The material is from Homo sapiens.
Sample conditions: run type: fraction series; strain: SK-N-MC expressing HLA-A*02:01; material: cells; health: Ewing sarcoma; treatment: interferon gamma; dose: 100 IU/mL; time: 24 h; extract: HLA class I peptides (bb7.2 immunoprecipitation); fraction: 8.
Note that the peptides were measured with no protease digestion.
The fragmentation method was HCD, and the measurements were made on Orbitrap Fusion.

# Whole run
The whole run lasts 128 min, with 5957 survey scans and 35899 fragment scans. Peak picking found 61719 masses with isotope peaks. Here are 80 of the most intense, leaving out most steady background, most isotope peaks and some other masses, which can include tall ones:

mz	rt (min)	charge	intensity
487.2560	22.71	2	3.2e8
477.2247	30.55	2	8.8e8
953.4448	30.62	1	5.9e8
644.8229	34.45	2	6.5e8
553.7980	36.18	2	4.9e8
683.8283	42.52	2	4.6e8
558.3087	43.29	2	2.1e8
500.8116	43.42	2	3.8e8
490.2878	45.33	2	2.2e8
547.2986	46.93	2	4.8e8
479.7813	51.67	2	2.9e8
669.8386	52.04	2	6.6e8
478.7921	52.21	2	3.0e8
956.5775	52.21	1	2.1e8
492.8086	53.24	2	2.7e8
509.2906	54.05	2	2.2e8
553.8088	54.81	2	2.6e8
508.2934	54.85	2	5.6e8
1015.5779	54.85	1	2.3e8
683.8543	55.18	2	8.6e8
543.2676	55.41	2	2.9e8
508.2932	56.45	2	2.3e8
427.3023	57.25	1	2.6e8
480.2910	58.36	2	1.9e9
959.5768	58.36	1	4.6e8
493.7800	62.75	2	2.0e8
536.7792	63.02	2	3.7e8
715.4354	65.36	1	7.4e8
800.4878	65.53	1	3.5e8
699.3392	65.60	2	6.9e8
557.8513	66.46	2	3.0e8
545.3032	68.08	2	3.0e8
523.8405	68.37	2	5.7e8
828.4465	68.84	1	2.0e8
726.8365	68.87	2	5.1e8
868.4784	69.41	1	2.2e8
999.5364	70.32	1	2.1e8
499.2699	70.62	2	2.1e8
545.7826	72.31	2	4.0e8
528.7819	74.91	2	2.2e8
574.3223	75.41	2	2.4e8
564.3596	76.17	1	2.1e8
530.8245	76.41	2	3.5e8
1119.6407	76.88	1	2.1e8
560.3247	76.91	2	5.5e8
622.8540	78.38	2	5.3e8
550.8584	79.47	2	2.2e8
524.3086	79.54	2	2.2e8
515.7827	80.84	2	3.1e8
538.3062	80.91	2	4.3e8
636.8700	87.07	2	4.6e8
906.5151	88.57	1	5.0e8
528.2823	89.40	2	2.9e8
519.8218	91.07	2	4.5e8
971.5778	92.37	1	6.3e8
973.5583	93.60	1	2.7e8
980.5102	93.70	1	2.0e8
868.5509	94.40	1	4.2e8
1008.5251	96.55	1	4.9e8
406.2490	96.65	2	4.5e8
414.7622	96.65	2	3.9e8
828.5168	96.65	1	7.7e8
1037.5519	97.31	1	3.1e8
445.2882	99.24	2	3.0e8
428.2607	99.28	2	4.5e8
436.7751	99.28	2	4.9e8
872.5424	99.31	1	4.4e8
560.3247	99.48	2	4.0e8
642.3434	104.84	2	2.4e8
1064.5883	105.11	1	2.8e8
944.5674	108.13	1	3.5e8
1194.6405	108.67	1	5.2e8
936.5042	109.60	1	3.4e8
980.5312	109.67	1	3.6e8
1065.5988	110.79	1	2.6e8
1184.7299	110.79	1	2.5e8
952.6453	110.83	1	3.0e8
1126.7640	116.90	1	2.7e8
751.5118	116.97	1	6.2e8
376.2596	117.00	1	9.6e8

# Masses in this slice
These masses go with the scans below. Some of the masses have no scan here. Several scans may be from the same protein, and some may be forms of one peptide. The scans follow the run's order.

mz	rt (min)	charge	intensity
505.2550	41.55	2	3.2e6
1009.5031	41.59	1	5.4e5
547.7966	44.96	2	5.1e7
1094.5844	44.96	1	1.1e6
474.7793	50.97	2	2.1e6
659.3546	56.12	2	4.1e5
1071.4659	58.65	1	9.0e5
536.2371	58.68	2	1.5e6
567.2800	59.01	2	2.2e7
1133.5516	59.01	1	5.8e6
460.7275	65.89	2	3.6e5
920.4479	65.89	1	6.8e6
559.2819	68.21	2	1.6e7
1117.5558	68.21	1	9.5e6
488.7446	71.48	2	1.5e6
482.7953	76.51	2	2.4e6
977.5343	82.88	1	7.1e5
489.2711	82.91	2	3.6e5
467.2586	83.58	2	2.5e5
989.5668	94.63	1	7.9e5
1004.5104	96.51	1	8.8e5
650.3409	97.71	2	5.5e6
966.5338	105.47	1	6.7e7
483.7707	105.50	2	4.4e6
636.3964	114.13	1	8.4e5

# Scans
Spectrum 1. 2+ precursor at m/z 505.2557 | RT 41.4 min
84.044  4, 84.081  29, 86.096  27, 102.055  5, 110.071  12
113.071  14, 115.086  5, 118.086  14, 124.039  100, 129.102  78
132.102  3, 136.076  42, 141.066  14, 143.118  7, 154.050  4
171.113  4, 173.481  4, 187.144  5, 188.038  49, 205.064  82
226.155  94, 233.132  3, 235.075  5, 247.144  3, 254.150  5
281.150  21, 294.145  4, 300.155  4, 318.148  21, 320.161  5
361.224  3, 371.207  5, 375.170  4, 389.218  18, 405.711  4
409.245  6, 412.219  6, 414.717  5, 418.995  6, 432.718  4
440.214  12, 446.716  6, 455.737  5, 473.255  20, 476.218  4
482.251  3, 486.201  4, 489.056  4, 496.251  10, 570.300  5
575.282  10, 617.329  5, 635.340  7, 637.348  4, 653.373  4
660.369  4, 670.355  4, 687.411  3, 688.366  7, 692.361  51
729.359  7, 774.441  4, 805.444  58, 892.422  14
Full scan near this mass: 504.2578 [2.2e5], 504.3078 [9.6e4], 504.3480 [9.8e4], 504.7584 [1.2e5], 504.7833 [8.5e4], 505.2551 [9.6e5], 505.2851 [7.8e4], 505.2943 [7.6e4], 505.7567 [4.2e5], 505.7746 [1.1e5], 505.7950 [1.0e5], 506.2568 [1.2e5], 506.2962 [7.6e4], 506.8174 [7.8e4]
Potential peptides:
* GM(+15.99)LGEPKYV (99%)
Protein: Myelin regulatory factor (MYRF, Q9Y2G1)
Annotation:
84.044 Imm-E-H2O
84.081 Imm-K-NH3
86.096 Imm-L/I
102.055 Imm-E
118.086 y1
136.076 Imm-Y
141.066 b2-CH4SO
205.064 b2
254.150 b3-CH4SO
281.150 y2
300.155 LGE internal
318.148 b3
375.170 b4
389.218 PKY internal
409.245 y3
412.219 GEPK internal
440.214 b5-CH4SO
446.716 b8++
473.255 p-CH4SO++
486.201 b5-H2O
496.251 p-H2O++
617.329 y5-H2O
635.340 y5
692.361 y6
729.359 b7
805.444 y7
892.422 b8

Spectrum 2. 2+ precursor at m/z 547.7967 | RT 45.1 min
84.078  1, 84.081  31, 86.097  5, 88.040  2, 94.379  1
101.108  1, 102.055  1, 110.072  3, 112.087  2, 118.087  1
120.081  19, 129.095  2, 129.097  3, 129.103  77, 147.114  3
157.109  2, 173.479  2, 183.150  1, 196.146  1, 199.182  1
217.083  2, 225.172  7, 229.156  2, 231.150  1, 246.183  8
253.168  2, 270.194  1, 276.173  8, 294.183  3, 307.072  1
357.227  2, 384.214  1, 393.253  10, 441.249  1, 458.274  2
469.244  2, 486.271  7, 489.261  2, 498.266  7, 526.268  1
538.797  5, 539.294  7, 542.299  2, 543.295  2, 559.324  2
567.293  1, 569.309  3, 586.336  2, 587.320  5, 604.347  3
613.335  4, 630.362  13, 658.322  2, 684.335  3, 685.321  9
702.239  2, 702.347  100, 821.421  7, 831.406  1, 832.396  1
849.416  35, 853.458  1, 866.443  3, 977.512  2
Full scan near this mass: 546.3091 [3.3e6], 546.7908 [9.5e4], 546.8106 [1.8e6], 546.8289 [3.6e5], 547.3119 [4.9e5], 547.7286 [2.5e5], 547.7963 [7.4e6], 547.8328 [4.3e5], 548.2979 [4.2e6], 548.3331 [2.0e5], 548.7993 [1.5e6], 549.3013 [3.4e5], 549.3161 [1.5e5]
Potential peptides:
* RLSETDFKV (99%)
Protein: Pre-mRNA-splicing regulator WTAP (WTAP, Q15007)
Annotation:
84.081 Imm-K-NH3
86.097 Imm-L/I
88.040 Imm-D
101.108 Imm-K
102.055 Imm-E
112.087 Imm-R-NH3
118.087 y1
120.081 Imm-F
217.083 SE internal
229.156 y2-NH3
246.183 y2
253.168 b2-NH3
270.194 b2
276.173 FK internal
357.227 b3
393.253 y3
458.274 a4
469.244 b4-NH3
486.271 b4
489.261 b8++
538.797 p-H2O++
539.294 p-H2O++ isotope
559.324 a5
569.309 b5-H2O
587.320 b5
684.335 b6-H2O
685.321 b6-NH3
702.347 b6
821.421 a7
831.406 b7-H2O
832.396 b7-NH3
849.416 b7
977.512 b8

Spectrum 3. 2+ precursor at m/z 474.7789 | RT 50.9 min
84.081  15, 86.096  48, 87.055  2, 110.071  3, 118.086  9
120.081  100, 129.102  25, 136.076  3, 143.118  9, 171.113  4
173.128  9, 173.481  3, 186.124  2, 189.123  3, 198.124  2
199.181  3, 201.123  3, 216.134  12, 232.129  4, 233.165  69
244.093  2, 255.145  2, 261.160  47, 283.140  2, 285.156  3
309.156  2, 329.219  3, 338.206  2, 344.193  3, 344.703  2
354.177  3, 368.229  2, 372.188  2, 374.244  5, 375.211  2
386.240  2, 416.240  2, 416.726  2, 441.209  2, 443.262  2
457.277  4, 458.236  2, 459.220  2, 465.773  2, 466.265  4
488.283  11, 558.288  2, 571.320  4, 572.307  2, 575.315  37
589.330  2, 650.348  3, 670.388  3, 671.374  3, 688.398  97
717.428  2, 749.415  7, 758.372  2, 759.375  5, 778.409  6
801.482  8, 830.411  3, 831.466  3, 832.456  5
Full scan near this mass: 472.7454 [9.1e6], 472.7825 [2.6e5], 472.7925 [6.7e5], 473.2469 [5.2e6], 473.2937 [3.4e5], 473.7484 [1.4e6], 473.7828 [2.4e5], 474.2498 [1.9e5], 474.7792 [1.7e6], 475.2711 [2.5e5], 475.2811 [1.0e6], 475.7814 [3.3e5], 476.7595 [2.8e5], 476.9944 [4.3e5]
Potential peptides:
* FLISKGANV (90%)
Protein: Ankyrin repeat and KH domain-containing protein 1 (ANKHD1, Q8IWZ3) (or a close relative)
Annotation:
84.081 Imm-K-NH3
86.096 Imm-L/I
87.055 Imm-N
118.086 y1
120.081 Imm-F
173.128 IS-CO internal
186.124 KG internal
198.124 SK-H2O internal
201.123 IS internal
216.134 SK internal
232.129 y2
233.165 a2
261.160 b2
285.156 y3-H2O
329.219 ISK internal
344.193 SKGA internal
344.703 y7++
374.244 b3
386.240 ISKG internal
416.240 b8++
443.262 b4-H2O
465.773 p-H2O++
466.265 p-NH3++
488.283 y5
558.288 y6-NH3
575.315 y6
670.388 y7-H2O
671.374 y7-NH3
688.398 y7
717.428 b7
801.482 y8
831.466 b8

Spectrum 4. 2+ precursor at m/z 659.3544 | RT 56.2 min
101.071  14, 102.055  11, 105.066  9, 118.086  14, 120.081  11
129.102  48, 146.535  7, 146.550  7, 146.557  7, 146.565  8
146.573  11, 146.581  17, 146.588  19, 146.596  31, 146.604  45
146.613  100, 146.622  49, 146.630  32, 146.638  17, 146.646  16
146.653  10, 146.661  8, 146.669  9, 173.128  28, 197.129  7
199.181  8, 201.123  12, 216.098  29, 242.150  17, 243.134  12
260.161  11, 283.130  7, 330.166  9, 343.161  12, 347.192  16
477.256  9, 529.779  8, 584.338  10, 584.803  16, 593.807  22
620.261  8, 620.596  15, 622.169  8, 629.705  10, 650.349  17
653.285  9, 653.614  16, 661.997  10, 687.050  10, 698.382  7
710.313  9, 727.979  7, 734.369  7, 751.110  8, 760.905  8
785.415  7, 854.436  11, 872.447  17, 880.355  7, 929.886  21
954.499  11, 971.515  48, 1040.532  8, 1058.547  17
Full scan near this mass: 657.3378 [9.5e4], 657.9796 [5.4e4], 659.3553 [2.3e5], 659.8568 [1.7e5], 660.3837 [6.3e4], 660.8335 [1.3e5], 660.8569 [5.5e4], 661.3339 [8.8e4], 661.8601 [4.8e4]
Potential peptides:
* KLNDLNSSVSQL (99%)
Protein: Mitogen-activated protein kinase 6 (MAPK6, Q16659)
Annotation:
101.071 Imm-Q
242.150 y2-H2O
243.134 y2-NH3
260.161 y2
330.166 y3-NH3
343.161 LND internal
347.192 y3
477.256 b9-H2O++
529.779 b10++
584.338 b5
584.803 b11-H2O++
593.807 b11++
650.349 p-H2O++
698.382 b6
734.369 y7
785.415 b7
854.436 b8-H2O
872.447 b8
971.515 b9
1040.532 b10-H2O
1058.547 b10

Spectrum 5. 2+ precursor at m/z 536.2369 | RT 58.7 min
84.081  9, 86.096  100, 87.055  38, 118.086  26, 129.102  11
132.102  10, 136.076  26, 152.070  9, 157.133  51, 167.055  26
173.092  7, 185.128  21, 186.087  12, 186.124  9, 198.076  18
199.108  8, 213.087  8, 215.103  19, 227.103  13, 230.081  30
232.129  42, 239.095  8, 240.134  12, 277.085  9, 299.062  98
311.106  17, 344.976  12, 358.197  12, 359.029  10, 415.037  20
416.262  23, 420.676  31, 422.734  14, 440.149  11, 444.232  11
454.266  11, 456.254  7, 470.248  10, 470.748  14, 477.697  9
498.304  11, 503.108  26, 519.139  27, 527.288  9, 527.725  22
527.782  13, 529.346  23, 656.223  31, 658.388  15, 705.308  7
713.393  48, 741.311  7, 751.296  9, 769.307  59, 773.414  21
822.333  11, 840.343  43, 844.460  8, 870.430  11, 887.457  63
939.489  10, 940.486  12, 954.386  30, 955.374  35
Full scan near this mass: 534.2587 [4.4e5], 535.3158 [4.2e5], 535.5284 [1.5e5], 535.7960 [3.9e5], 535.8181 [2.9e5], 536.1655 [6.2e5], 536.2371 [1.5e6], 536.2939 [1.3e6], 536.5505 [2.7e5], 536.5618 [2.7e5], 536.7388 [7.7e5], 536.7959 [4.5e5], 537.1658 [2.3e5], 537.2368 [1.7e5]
Potential peptides:
* YM(+15.99)ETDLANV (99%)
Protein: Mitogen-activated protein kinase 6 (MAPK6, Q16659)
Annotation:
86.096 Imm-L/I
87.055 Imm-N
118.086 y1
136.076 Imm-Y
215.103 y2-NH3
232.129 y2
311.106 b2
440.149 b3
527.725 p-NH3++
656.223 b5
705.308 b6-CH4SO
741.311 a6
751.296 b6-H2O
769.307 b6
822.333 b7-H2O
840.343 b7
954.386 b8
Apparently also in the isolation window: ALNDEIRQL (2+), giving y1 132.102, b2 185.128, y3 416.262, y4 529.346, y5 658.388, y6 773.414, y7 887.457, b8 940.486

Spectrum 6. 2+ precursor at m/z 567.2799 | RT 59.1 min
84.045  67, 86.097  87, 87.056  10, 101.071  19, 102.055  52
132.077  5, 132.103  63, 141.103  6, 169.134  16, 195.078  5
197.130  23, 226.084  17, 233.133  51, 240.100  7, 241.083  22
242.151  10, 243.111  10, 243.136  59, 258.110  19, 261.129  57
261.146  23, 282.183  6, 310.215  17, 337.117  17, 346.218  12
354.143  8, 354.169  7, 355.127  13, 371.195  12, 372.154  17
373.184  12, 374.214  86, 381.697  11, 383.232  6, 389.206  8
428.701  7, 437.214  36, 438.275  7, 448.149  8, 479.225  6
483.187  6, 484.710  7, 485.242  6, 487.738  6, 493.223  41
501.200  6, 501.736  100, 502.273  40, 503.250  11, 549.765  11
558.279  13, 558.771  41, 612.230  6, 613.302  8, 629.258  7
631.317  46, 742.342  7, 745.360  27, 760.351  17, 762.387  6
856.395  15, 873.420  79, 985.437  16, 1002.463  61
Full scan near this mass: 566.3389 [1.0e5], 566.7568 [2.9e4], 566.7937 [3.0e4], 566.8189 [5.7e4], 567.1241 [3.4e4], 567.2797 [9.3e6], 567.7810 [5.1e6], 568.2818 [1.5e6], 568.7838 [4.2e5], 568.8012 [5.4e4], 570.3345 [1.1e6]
Potential peptides:
* M(+15.99)LIQENQEL (99%)
Protein: Pre-mRNA-splicing regulator WTAP (WTAP, Q15007)
Annotation:
84.045 Imm-E-H2O
86.097 Imm-L/I
87.056 Imm-N
101.071 Imm-Q
102.055 Imm-E
132.103 y1
197.130 b2-CH4SO
233.133 a2
240.100 QE-H2O internal
242.151 IQ internal
243.111 NQ internal
243.136 y2-H2O
258.110 QE internal
261.129 b2
261.146 y2
310.215 b3-CH4SO
346.218 a3
354.143 QEN-H2O internal
371.195 y3-H2O
372.154 QEN internal
374.214 b3
389.206 y3
438.275 b4-CH4SO
485.242 b4-NH3
501.200 ENQE internal
502.273 b4
503.250 y4
558.279 p-H2O++
558.771 p-NH3++
613.302 b5-H2O
631.317 b5
742.342 y6-H2O
745.360 b6
760.351 y6
856.395 b7-NH3
873.420 b7
985.437 b8-NH3
1002.463 b8

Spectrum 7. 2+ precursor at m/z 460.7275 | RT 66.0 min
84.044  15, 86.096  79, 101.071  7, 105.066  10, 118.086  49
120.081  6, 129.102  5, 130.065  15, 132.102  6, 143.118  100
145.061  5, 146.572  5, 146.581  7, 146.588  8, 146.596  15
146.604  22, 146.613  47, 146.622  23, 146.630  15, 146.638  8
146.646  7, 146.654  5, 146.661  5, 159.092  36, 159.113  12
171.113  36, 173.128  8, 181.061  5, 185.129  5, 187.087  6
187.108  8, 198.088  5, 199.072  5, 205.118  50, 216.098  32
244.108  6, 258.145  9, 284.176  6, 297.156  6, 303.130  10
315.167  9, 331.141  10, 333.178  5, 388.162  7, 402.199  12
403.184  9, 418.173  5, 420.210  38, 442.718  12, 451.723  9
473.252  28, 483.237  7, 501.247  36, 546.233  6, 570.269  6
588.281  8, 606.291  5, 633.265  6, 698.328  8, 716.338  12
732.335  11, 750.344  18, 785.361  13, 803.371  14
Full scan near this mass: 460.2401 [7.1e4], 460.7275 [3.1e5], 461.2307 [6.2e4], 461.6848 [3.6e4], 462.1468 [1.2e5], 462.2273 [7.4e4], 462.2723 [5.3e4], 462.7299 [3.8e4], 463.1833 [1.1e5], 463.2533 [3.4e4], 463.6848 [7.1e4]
Potential peptides:
* GLSGWSQSV (99%)
Protein: Ankyrin repeat and KH domain-containing protein 1 (ANKHD1, Q8IWZ3)
Annotation:
84.044 Imm-Q-NH3
86.096 Imm-L/I
101.071 Imm-Q
118.086 y1
143.118 a2
145.061 SG internal
159.092 Imm-W
171.113 b2
187.108 y2-H2O
198.088 SQ-H2O internal
205.118 y2
216.098 SQ internal
244.108 GW internal
258.145 b3
297.156 b4-H2O
303.130 SQS internal
315.167 b4
331.141 SGW internal
333.178 y3
402.199 y4-H2O
403.184 y4-NH3
418.173 SGWS internal
420.210 y4
451.723 p-H2O++
473.252 a5
483.237 b5-H2O
501.247 b5
570.269 b6-H2O
588.281 b6
606.291 y5
698.328 b7-H2O
716.338 b7
732.335 y7-H2O
750.344 y7
785.361 b8-H2O
803.371 b8

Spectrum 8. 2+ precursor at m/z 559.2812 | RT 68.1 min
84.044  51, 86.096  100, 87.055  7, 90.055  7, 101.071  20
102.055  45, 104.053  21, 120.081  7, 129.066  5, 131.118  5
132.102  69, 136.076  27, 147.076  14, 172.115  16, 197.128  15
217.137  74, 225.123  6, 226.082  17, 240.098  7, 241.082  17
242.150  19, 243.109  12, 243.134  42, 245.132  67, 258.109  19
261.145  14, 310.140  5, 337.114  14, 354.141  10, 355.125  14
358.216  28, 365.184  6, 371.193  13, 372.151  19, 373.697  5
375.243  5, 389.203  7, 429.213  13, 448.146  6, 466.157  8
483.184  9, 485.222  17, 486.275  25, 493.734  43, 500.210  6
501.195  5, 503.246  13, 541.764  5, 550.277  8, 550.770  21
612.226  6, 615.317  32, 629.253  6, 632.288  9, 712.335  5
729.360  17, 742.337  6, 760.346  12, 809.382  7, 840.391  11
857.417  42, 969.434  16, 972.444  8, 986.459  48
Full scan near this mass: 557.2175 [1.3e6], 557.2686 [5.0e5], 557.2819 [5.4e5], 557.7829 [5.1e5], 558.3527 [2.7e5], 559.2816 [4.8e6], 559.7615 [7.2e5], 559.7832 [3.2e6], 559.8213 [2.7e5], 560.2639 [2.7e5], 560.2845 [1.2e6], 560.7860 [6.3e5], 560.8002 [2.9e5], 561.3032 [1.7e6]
Against scan 6, the neutral mass is about 16.00 Da lighter. Recurring here: scan 6's y1, y2, y3, y4 and y6. Shifted by that mass: scan 6's b2 to 245.132, b3 to 358.216, b4 to 486.275, b5 to 615.317, b6 to 729.360.
Potential peptides:
* MLIQENQEL (99%)
Protein: Pre-mRNA-splicing regulator WTAP (WTAP, Q15007)
Annotation:
84.044 Imm-E-H2O
86.096 Imm-L/I
87.055 Imm-N
101.071 Imm-Q
102.055 Imm-E
104.053 Imm-M
132.102 y1
217.137 a2
240.098 QE-H2O internal
242.150 IQ internal
243.109 NQ internal
243.134 y2-H2O
245.132 b2
258.109 QE internal
261.145 y2
354.141 QEN-H2O internal
358.216 b3
371.193 y3-H2O
372.151 QEN internal
389.203 y3
486.275 b4
500.210 QENQ internal
501.195 ENQE internal
503.246 y4
550.277 p-H2O++
550.770 p-NH3++
615.317 b5
632.288 y5
712.335 b6-NH3
729.360 b6
742.337 y6-H2O
760.346 y6
840.391 b7-NH3
857.417 b7
969.434 b8-NH3
986.459 b8
Apparently also in the isolation window: VVYQDGFYGA (2+), giving y1 90.055, y2 147.076, y3 310.140, y6 629.253, b7 809.382, b8 972.444

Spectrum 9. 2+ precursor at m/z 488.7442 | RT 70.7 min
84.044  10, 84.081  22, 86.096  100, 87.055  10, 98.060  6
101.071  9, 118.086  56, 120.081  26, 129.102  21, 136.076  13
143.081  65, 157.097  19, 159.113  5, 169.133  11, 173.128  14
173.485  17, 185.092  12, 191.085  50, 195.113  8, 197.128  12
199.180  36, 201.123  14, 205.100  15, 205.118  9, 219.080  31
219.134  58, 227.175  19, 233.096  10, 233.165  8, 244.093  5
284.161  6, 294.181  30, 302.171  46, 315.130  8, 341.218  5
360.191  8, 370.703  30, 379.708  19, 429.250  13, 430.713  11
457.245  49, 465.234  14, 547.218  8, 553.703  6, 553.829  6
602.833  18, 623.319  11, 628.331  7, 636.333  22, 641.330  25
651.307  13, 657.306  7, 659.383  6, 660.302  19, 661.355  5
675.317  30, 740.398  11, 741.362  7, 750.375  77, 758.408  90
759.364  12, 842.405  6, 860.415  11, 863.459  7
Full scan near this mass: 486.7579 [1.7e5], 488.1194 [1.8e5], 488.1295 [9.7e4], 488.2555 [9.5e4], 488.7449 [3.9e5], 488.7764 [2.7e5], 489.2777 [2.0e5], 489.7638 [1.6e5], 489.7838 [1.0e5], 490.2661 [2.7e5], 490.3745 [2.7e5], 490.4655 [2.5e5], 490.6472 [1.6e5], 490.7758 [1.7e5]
Potential peptides:
* SMPPVYPSV (99%)
Protein: Ankyrin repeat and KH domain-containing protein 1 (ANKHD1, Q8IWZ3)
Annotation:
118.086 y1
136.076 Imm-Y
191.085 a2
205.118 y2
219.080 b2
284.161 y3-H2O
294.181 PPV internal
302.171 y3
360.191 PVY internal
457.245 PPVY internal
465.234 y4
641.330 PPVYPS internal
657.306 b6-H2O
661.355 y6
675.317 b6
740.398 y7-H2O
758.408 y7

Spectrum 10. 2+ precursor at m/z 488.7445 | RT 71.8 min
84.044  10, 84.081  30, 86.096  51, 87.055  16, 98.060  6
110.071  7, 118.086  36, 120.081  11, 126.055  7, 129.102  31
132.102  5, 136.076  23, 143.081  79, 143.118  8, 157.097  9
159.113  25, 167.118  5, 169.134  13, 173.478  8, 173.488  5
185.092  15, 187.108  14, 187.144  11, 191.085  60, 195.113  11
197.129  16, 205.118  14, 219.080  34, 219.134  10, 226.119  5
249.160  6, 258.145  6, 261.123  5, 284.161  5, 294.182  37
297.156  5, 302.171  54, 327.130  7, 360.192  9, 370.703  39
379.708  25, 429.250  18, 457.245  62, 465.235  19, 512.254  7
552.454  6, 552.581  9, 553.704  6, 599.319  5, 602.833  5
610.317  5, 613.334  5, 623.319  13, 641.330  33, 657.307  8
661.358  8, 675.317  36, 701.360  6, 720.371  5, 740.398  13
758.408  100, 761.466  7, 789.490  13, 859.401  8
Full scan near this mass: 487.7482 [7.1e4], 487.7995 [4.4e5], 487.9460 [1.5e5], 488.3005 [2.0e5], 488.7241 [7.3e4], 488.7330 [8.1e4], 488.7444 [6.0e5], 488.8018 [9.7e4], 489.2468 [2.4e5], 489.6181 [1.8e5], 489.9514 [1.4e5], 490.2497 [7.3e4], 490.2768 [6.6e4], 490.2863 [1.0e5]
Same precursor as scan 9. Recurring here: scan 9's b2, b6, y1, y2, y3, y4, y6 and y7.
Potential peptides:
* SMPPVYPSV (99%)
Protein: Ankyrin repeat and KH domain-containing protein 1 (ANKHD1, Q8IWZ3)
Annotation:
118.086 y1
136.076 Imm-Y
187.108 y2-H2O
191.085 a2
205.118 y2
219.080 b2
284.161 y3-H2O
294.182 PPV internal
302.171 y3
360.192 PVY internal
457.245 PPVY internal
465.235 y4
512.254 b5
641.330 PPVYPS internal
657.307 b6-H2O
661.358 y6
675.317 b6
740.398 y7-H2O
758.408 y7
859.401 b8

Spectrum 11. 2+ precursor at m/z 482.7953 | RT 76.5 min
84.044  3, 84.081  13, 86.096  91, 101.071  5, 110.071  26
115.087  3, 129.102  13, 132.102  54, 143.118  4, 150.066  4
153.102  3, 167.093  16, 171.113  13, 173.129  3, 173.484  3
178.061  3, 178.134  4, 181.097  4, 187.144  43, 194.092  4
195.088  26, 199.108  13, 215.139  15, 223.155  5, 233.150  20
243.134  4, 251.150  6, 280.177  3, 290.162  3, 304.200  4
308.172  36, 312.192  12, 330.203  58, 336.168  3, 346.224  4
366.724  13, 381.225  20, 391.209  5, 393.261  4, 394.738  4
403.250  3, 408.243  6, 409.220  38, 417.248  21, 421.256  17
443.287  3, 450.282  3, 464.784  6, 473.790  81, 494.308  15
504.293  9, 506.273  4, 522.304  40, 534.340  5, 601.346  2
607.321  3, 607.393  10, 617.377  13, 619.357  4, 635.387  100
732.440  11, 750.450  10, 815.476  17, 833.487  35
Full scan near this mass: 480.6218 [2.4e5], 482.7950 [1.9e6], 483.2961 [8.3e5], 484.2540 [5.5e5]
Potential peptides:
* TLGHILPTL (99%)
Protein: Phosphatidate phosphatase LPIN1 (LPIN1, Q14693)
Annotation:
86.096 Imm-L/I
110.071 Imm-H
132.102 y1
143.118 LG-CO internal
167.093 GH-CO internal
171.113 LG internal
181.097 PT-H2O internal
187.144 a2
195.088 GH internal
199.108 PT internal
215.139 b2
223.155 HI-CO internal
233.150 y2
251.150 HI internal
308.172 LGH internal
312.192 y3-H2O
330.203 y3
366.724 b7++
381.225 a4
391.209 b4-H2O
408.243 b8-H2O++
409.220 b4
417.248 b8++
421.256 LGHI internal
443.287 y4
473.790 p-H2O++
494.308 a5
504.293 b5-H2O
522.304 b5
607.393 a6
617.377 b6-H2O
635.387 b6
732.440 b7
750.450 y7
815.476 b8-H2O
833.487 b8

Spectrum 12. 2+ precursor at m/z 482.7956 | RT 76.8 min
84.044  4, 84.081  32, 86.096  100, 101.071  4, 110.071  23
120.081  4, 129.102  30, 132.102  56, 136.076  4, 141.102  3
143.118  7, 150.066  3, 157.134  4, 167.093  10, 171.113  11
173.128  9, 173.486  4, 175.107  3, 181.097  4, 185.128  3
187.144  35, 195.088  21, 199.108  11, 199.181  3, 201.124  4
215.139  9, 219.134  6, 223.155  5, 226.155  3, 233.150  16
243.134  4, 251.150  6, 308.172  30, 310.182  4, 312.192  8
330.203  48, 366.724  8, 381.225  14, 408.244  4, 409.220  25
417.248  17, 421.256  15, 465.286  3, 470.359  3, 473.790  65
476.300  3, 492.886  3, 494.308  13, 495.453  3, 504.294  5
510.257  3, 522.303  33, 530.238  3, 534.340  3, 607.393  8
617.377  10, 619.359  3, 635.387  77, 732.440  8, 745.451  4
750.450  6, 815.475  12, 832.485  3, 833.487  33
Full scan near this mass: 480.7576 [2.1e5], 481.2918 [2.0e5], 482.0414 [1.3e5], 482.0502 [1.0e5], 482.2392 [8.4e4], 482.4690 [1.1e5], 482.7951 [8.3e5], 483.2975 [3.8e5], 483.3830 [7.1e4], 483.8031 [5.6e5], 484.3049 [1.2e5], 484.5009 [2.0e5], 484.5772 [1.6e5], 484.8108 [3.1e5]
Same precursor as scan 11 and at about the same time. Shared peaks include scan 11's b7, b7++, b8, b8++, y1, y2, y3 and y7.
Potential peptides:
* TLGHILPTL (99%)
Protein: Phosphatidate phosphatase LPIN1 (LPIN1, Q14693)
Annotation:
86.096 Imm-L/I
110.071 Imm-H
132.102 y1
143.118 LG-CO internal
167.093 GH-CO internal
171.113 LG internal
181.097 PT-H2O internal
187.144 a2
195.088 GH internal
199.108 PT internal
215.139 b2
223.155 HI-CO internal
233.150 y2
251.150 HI internal
308.172 LGH internal
312.192 y3-H2O
330.203 y3
366.724 b7++
381.225 a4
408.244 b8-H2O++
409.220 b4
417.248 b8++
421.256 LGHI internal
473.790 p-H2O++
494.308 a5
504.294 b5-H2O
522.303 b5
607.393 a6
617.377 b6-H2O
635.387 b6
732.440 b7
750.450 y7
815.475 b8-H2O
833.487 b8

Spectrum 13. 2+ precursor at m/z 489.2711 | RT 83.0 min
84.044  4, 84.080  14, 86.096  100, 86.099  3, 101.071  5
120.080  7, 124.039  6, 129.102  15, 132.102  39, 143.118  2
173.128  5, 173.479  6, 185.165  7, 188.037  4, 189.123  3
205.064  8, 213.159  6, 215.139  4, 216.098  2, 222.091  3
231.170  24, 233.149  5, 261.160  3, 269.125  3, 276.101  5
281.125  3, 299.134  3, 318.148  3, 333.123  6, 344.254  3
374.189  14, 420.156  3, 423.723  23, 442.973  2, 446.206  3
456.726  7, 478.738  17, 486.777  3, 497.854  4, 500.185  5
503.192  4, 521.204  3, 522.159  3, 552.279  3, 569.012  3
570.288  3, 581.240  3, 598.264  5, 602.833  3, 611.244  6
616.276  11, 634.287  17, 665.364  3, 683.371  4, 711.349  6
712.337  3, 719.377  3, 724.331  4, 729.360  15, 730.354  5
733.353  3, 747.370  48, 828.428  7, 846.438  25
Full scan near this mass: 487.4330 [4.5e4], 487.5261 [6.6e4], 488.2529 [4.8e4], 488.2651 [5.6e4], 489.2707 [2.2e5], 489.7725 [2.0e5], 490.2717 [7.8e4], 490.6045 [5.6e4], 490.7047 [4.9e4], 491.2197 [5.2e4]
Potential peptides:
* GM(+15.99)QSTILVL (99%)
Protein: Pre-mRNA-splicing regulator WTAP (WTAP, Q15007)
Annotation:
84.044 Imm-Q-NH3
86.096 Imm-L/I
101.071 Imm-Q
132.102 y1
205.064 b2
213.159 y2-H2O
215.139 TI internal
216.098 QS internal
231.170 y2
269.125 b3-CH4SO
276.101 M(+15.99)Q internal
333.123 b3
344.254 y3
420.156 b4
503.192 b5-H2O
521.204 b5
570.288 b6-CH4SO
616.276 b6-H2O
634.287 b6
683.371 b7-CH4SO
719.377 a7
729.360 b7-H2O
747.370 b7
828.428 b8-H2O
846.438 b8

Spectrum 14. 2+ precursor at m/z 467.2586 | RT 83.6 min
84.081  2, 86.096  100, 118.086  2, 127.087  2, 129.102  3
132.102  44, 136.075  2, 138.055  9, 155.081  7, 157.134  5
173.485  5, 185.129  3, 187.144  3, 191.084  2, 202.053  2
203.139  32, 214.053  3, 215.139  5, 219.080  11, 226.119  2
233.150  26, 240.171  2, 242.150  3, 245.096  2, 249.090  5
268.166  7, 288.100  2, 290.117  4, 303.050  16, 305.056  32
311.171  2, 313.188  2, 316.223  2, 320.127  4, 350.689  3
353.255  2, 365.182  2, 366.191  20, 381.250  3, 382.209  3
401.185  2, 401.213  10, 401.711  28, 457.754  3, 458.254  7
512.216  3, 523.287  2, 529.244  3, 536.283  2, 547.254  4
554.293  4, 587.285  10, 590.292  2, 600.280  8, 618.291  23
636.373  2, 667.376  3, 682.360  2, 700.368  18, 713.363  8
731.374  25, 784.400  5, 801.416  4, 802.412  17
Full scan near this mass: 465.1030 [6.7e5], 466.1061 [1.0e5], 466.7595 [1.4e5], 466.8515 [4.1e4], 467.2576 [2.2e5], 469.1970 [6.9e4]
Potential peptides:
* AM(+15.99)ASLGALAL (99%)
Protein: Translocon-associated protein subunit delta (SSR4, P51571)
Annotation:
86.096 Imm-L/I
132.102 y1
155.081 b2-CH4SO
185.129 y2-H2O
191.084 a2
203.139 y2
219.080 b2
226.119 b3-CH4SO
242.150 LGA internal
290.117 b3
313.188 GALA internal
316.223 y3
458.254 p-H2O++
529.244 b6-H2O
547.254 b6
554.293 b7-CH4SO
590.292 a7
600.280 b7-H2O
618.291 b7
667.376 b8-CH4SO
713.363 b8-H2O
731.374 b8
784.400 b9-H2O
802.412 b9

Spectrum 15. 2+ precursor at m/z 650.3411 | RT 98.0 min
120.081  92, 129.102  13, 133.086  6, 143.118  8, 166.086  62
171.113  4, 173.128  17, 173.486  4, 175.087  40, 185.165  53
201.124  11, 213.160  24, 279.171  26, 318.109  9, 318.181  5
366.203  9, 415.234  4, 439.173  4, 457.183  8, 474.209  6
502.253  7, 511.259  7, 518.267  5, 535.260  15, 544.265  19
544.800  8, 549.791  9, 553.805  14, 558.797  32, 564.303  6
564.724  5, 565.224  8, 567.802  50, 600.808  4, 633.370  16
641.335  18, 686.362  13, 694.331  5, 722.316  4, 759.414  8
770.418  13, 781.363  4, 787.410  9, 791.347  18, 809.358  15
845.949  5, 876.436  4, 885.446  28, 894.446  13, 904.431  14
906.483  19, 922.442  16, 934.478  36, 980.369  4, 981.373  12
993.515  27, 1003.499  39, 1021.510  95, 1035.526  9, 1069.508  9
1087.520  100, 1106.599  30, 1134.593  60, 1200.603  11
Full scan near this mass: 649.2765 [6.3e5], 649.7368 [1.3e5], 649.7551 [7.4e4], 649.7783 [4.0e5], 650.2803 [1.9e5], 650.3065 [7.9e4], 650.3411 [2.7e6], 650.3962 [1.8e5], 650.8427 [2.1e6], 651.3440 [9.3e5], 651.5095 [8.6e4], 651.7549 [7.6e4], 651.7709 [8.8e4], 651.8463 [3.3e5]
Potential peptides: unknown

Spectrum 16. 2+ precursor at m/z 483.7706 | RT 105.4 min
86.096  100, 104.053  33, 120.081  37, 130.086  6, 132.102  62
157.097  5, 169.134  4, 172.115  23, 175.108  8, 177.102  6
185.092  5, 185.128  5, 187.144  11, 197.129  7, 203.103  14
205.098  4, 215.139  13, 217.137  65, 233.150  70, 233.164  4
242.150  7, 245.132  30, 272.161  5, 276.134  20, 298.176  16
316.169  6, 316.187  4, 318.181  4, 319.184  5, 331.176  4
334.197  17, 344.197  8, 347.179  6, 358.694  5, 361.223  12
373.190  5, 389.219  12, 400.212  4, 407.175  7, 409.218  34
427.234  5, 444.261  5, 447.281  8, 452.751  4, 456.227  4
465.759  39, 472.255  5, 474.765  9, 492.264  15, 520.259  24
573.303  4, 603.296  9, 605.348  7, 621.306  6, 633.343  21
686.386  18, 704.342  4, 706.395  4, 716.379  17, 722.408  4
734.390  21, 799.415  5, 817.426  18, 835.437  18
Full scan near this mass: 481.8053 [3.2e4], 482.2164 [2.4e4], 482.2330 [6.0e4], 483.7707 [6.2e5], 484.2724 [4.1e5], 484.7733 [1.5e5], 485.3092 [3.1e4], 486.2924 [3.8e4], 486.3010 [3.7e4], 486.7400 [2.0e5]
Potential peptides:
* MLAGFITTL (99%)
Protein: Transmembrane protein 242 (TMEM242, Q9NWH2)
Annotation:
86.096 Imm-L/I
104.053 Imm-M
120.081 Imm-F
132.102 y1
175.108 TT-CO internal
177.102 GF-CO internal
185.092 TT-H2O internal
185.128 LA internal
203.103 TT internal
205.098 GF internal
215.139 y2-H2O
217.137 a2
233.150 y2
242.150 LAG internal
245.132 b2
276.134 AGF internal
316.169 b3
316.187 y3-H2O
318.181 GFI internal
334.197 y3
373.190 b4
389.219 LAGF internal
447.281 y4
474.765 p-H2O++
492.264 a5
520.259 b5
605.348 a6
633.343 b6
706.395 a7
716.379 b7-H2O
722.408 y7
734.390 b7
817.426 b8-H2O
835.437 b8

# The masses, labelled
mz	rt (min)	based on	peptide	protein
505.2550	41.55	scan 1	GM(+15.99)LGEPKYV	MYRF
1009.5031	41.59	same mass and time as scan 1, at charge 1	GM(+15.99)LGEPKYV	MYRF
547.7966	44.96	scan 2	RLSETDFKV	WTAP
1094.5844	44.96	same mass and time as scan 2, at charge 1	RLSETDFKV	WTAP
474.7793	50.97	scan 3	FLISKGANV	ANKHD1 (or a close relative)
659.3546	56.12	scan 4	KLNDLNSSVSQL	MAPK6
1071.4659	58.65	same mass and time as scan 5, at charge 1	YM(+15.99)ETDLANV	MAPK6
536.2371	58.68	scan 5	YM(+15.99)ETDLANV	MAPK6
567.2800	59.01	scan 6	M(+15.99)LIQENQEL	WTAP
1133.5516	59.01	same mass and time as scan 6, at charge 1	M(+15.99)LIQENQEL	WTAP
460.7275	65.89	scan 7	GLSGWSQSV	ANKHD1
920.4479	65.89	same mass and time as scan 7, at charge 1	GLSGWSQSV	ANKHD1
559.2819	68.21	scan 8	MLIQENQEL	WTAP
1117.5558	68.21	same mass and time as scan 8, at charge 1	MLIQENQEL	WTAP
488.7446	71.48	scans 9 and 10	SMPPVYPSV	ANKHD1
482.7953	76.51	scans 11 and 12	TLGHILPTL	LPIN1
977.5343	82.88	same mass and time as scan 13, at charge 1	GM(+15.99)QSTILVL	WTAP
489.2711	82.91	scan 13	GM(+15.99)QSTILVL	WTAP
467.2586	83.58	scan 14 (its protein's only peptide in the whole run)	AM(+15.99)ASLGALAL	SSR4 (rests on one peptide)
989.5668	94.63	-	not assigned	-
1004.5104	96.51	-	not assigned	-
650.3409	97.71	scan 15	not assigned	-
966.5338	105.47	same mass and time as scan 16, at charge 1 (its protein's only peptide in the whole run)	MLAGFITTL	TMEM242 (rests on one peptide)
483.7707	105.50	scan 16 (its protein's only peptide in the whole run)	MLAGFITTL	TMEM242 (rests on one peptide)
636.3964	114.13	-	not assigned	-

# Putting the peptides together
- Scans 2, 6, 8 and 13: 3 peptides of Pre-mRNA-splicing regulator WTAP (WTAP, Q15007). These scans cover residues 12-20, 163-171 and 217-225 of its 396 residues.
- Scans 3, 7, 9 and 10: 3 peptides of Ankyrin repeat and KH domain-containing protein 1 (ANKHD1, Q8IWZ3). These scans cover residues 619-627, 1037-1045 and 2411-2419 of its 2542 residues. 1 of the peptides could also come from a close relative.
- Scans 4 and 5: 2 peptides of Mitogen-activated protein kinase 6 (MAPK6, Q16659). These scans cover residues 110-118 and 549-560 of its 721 residues.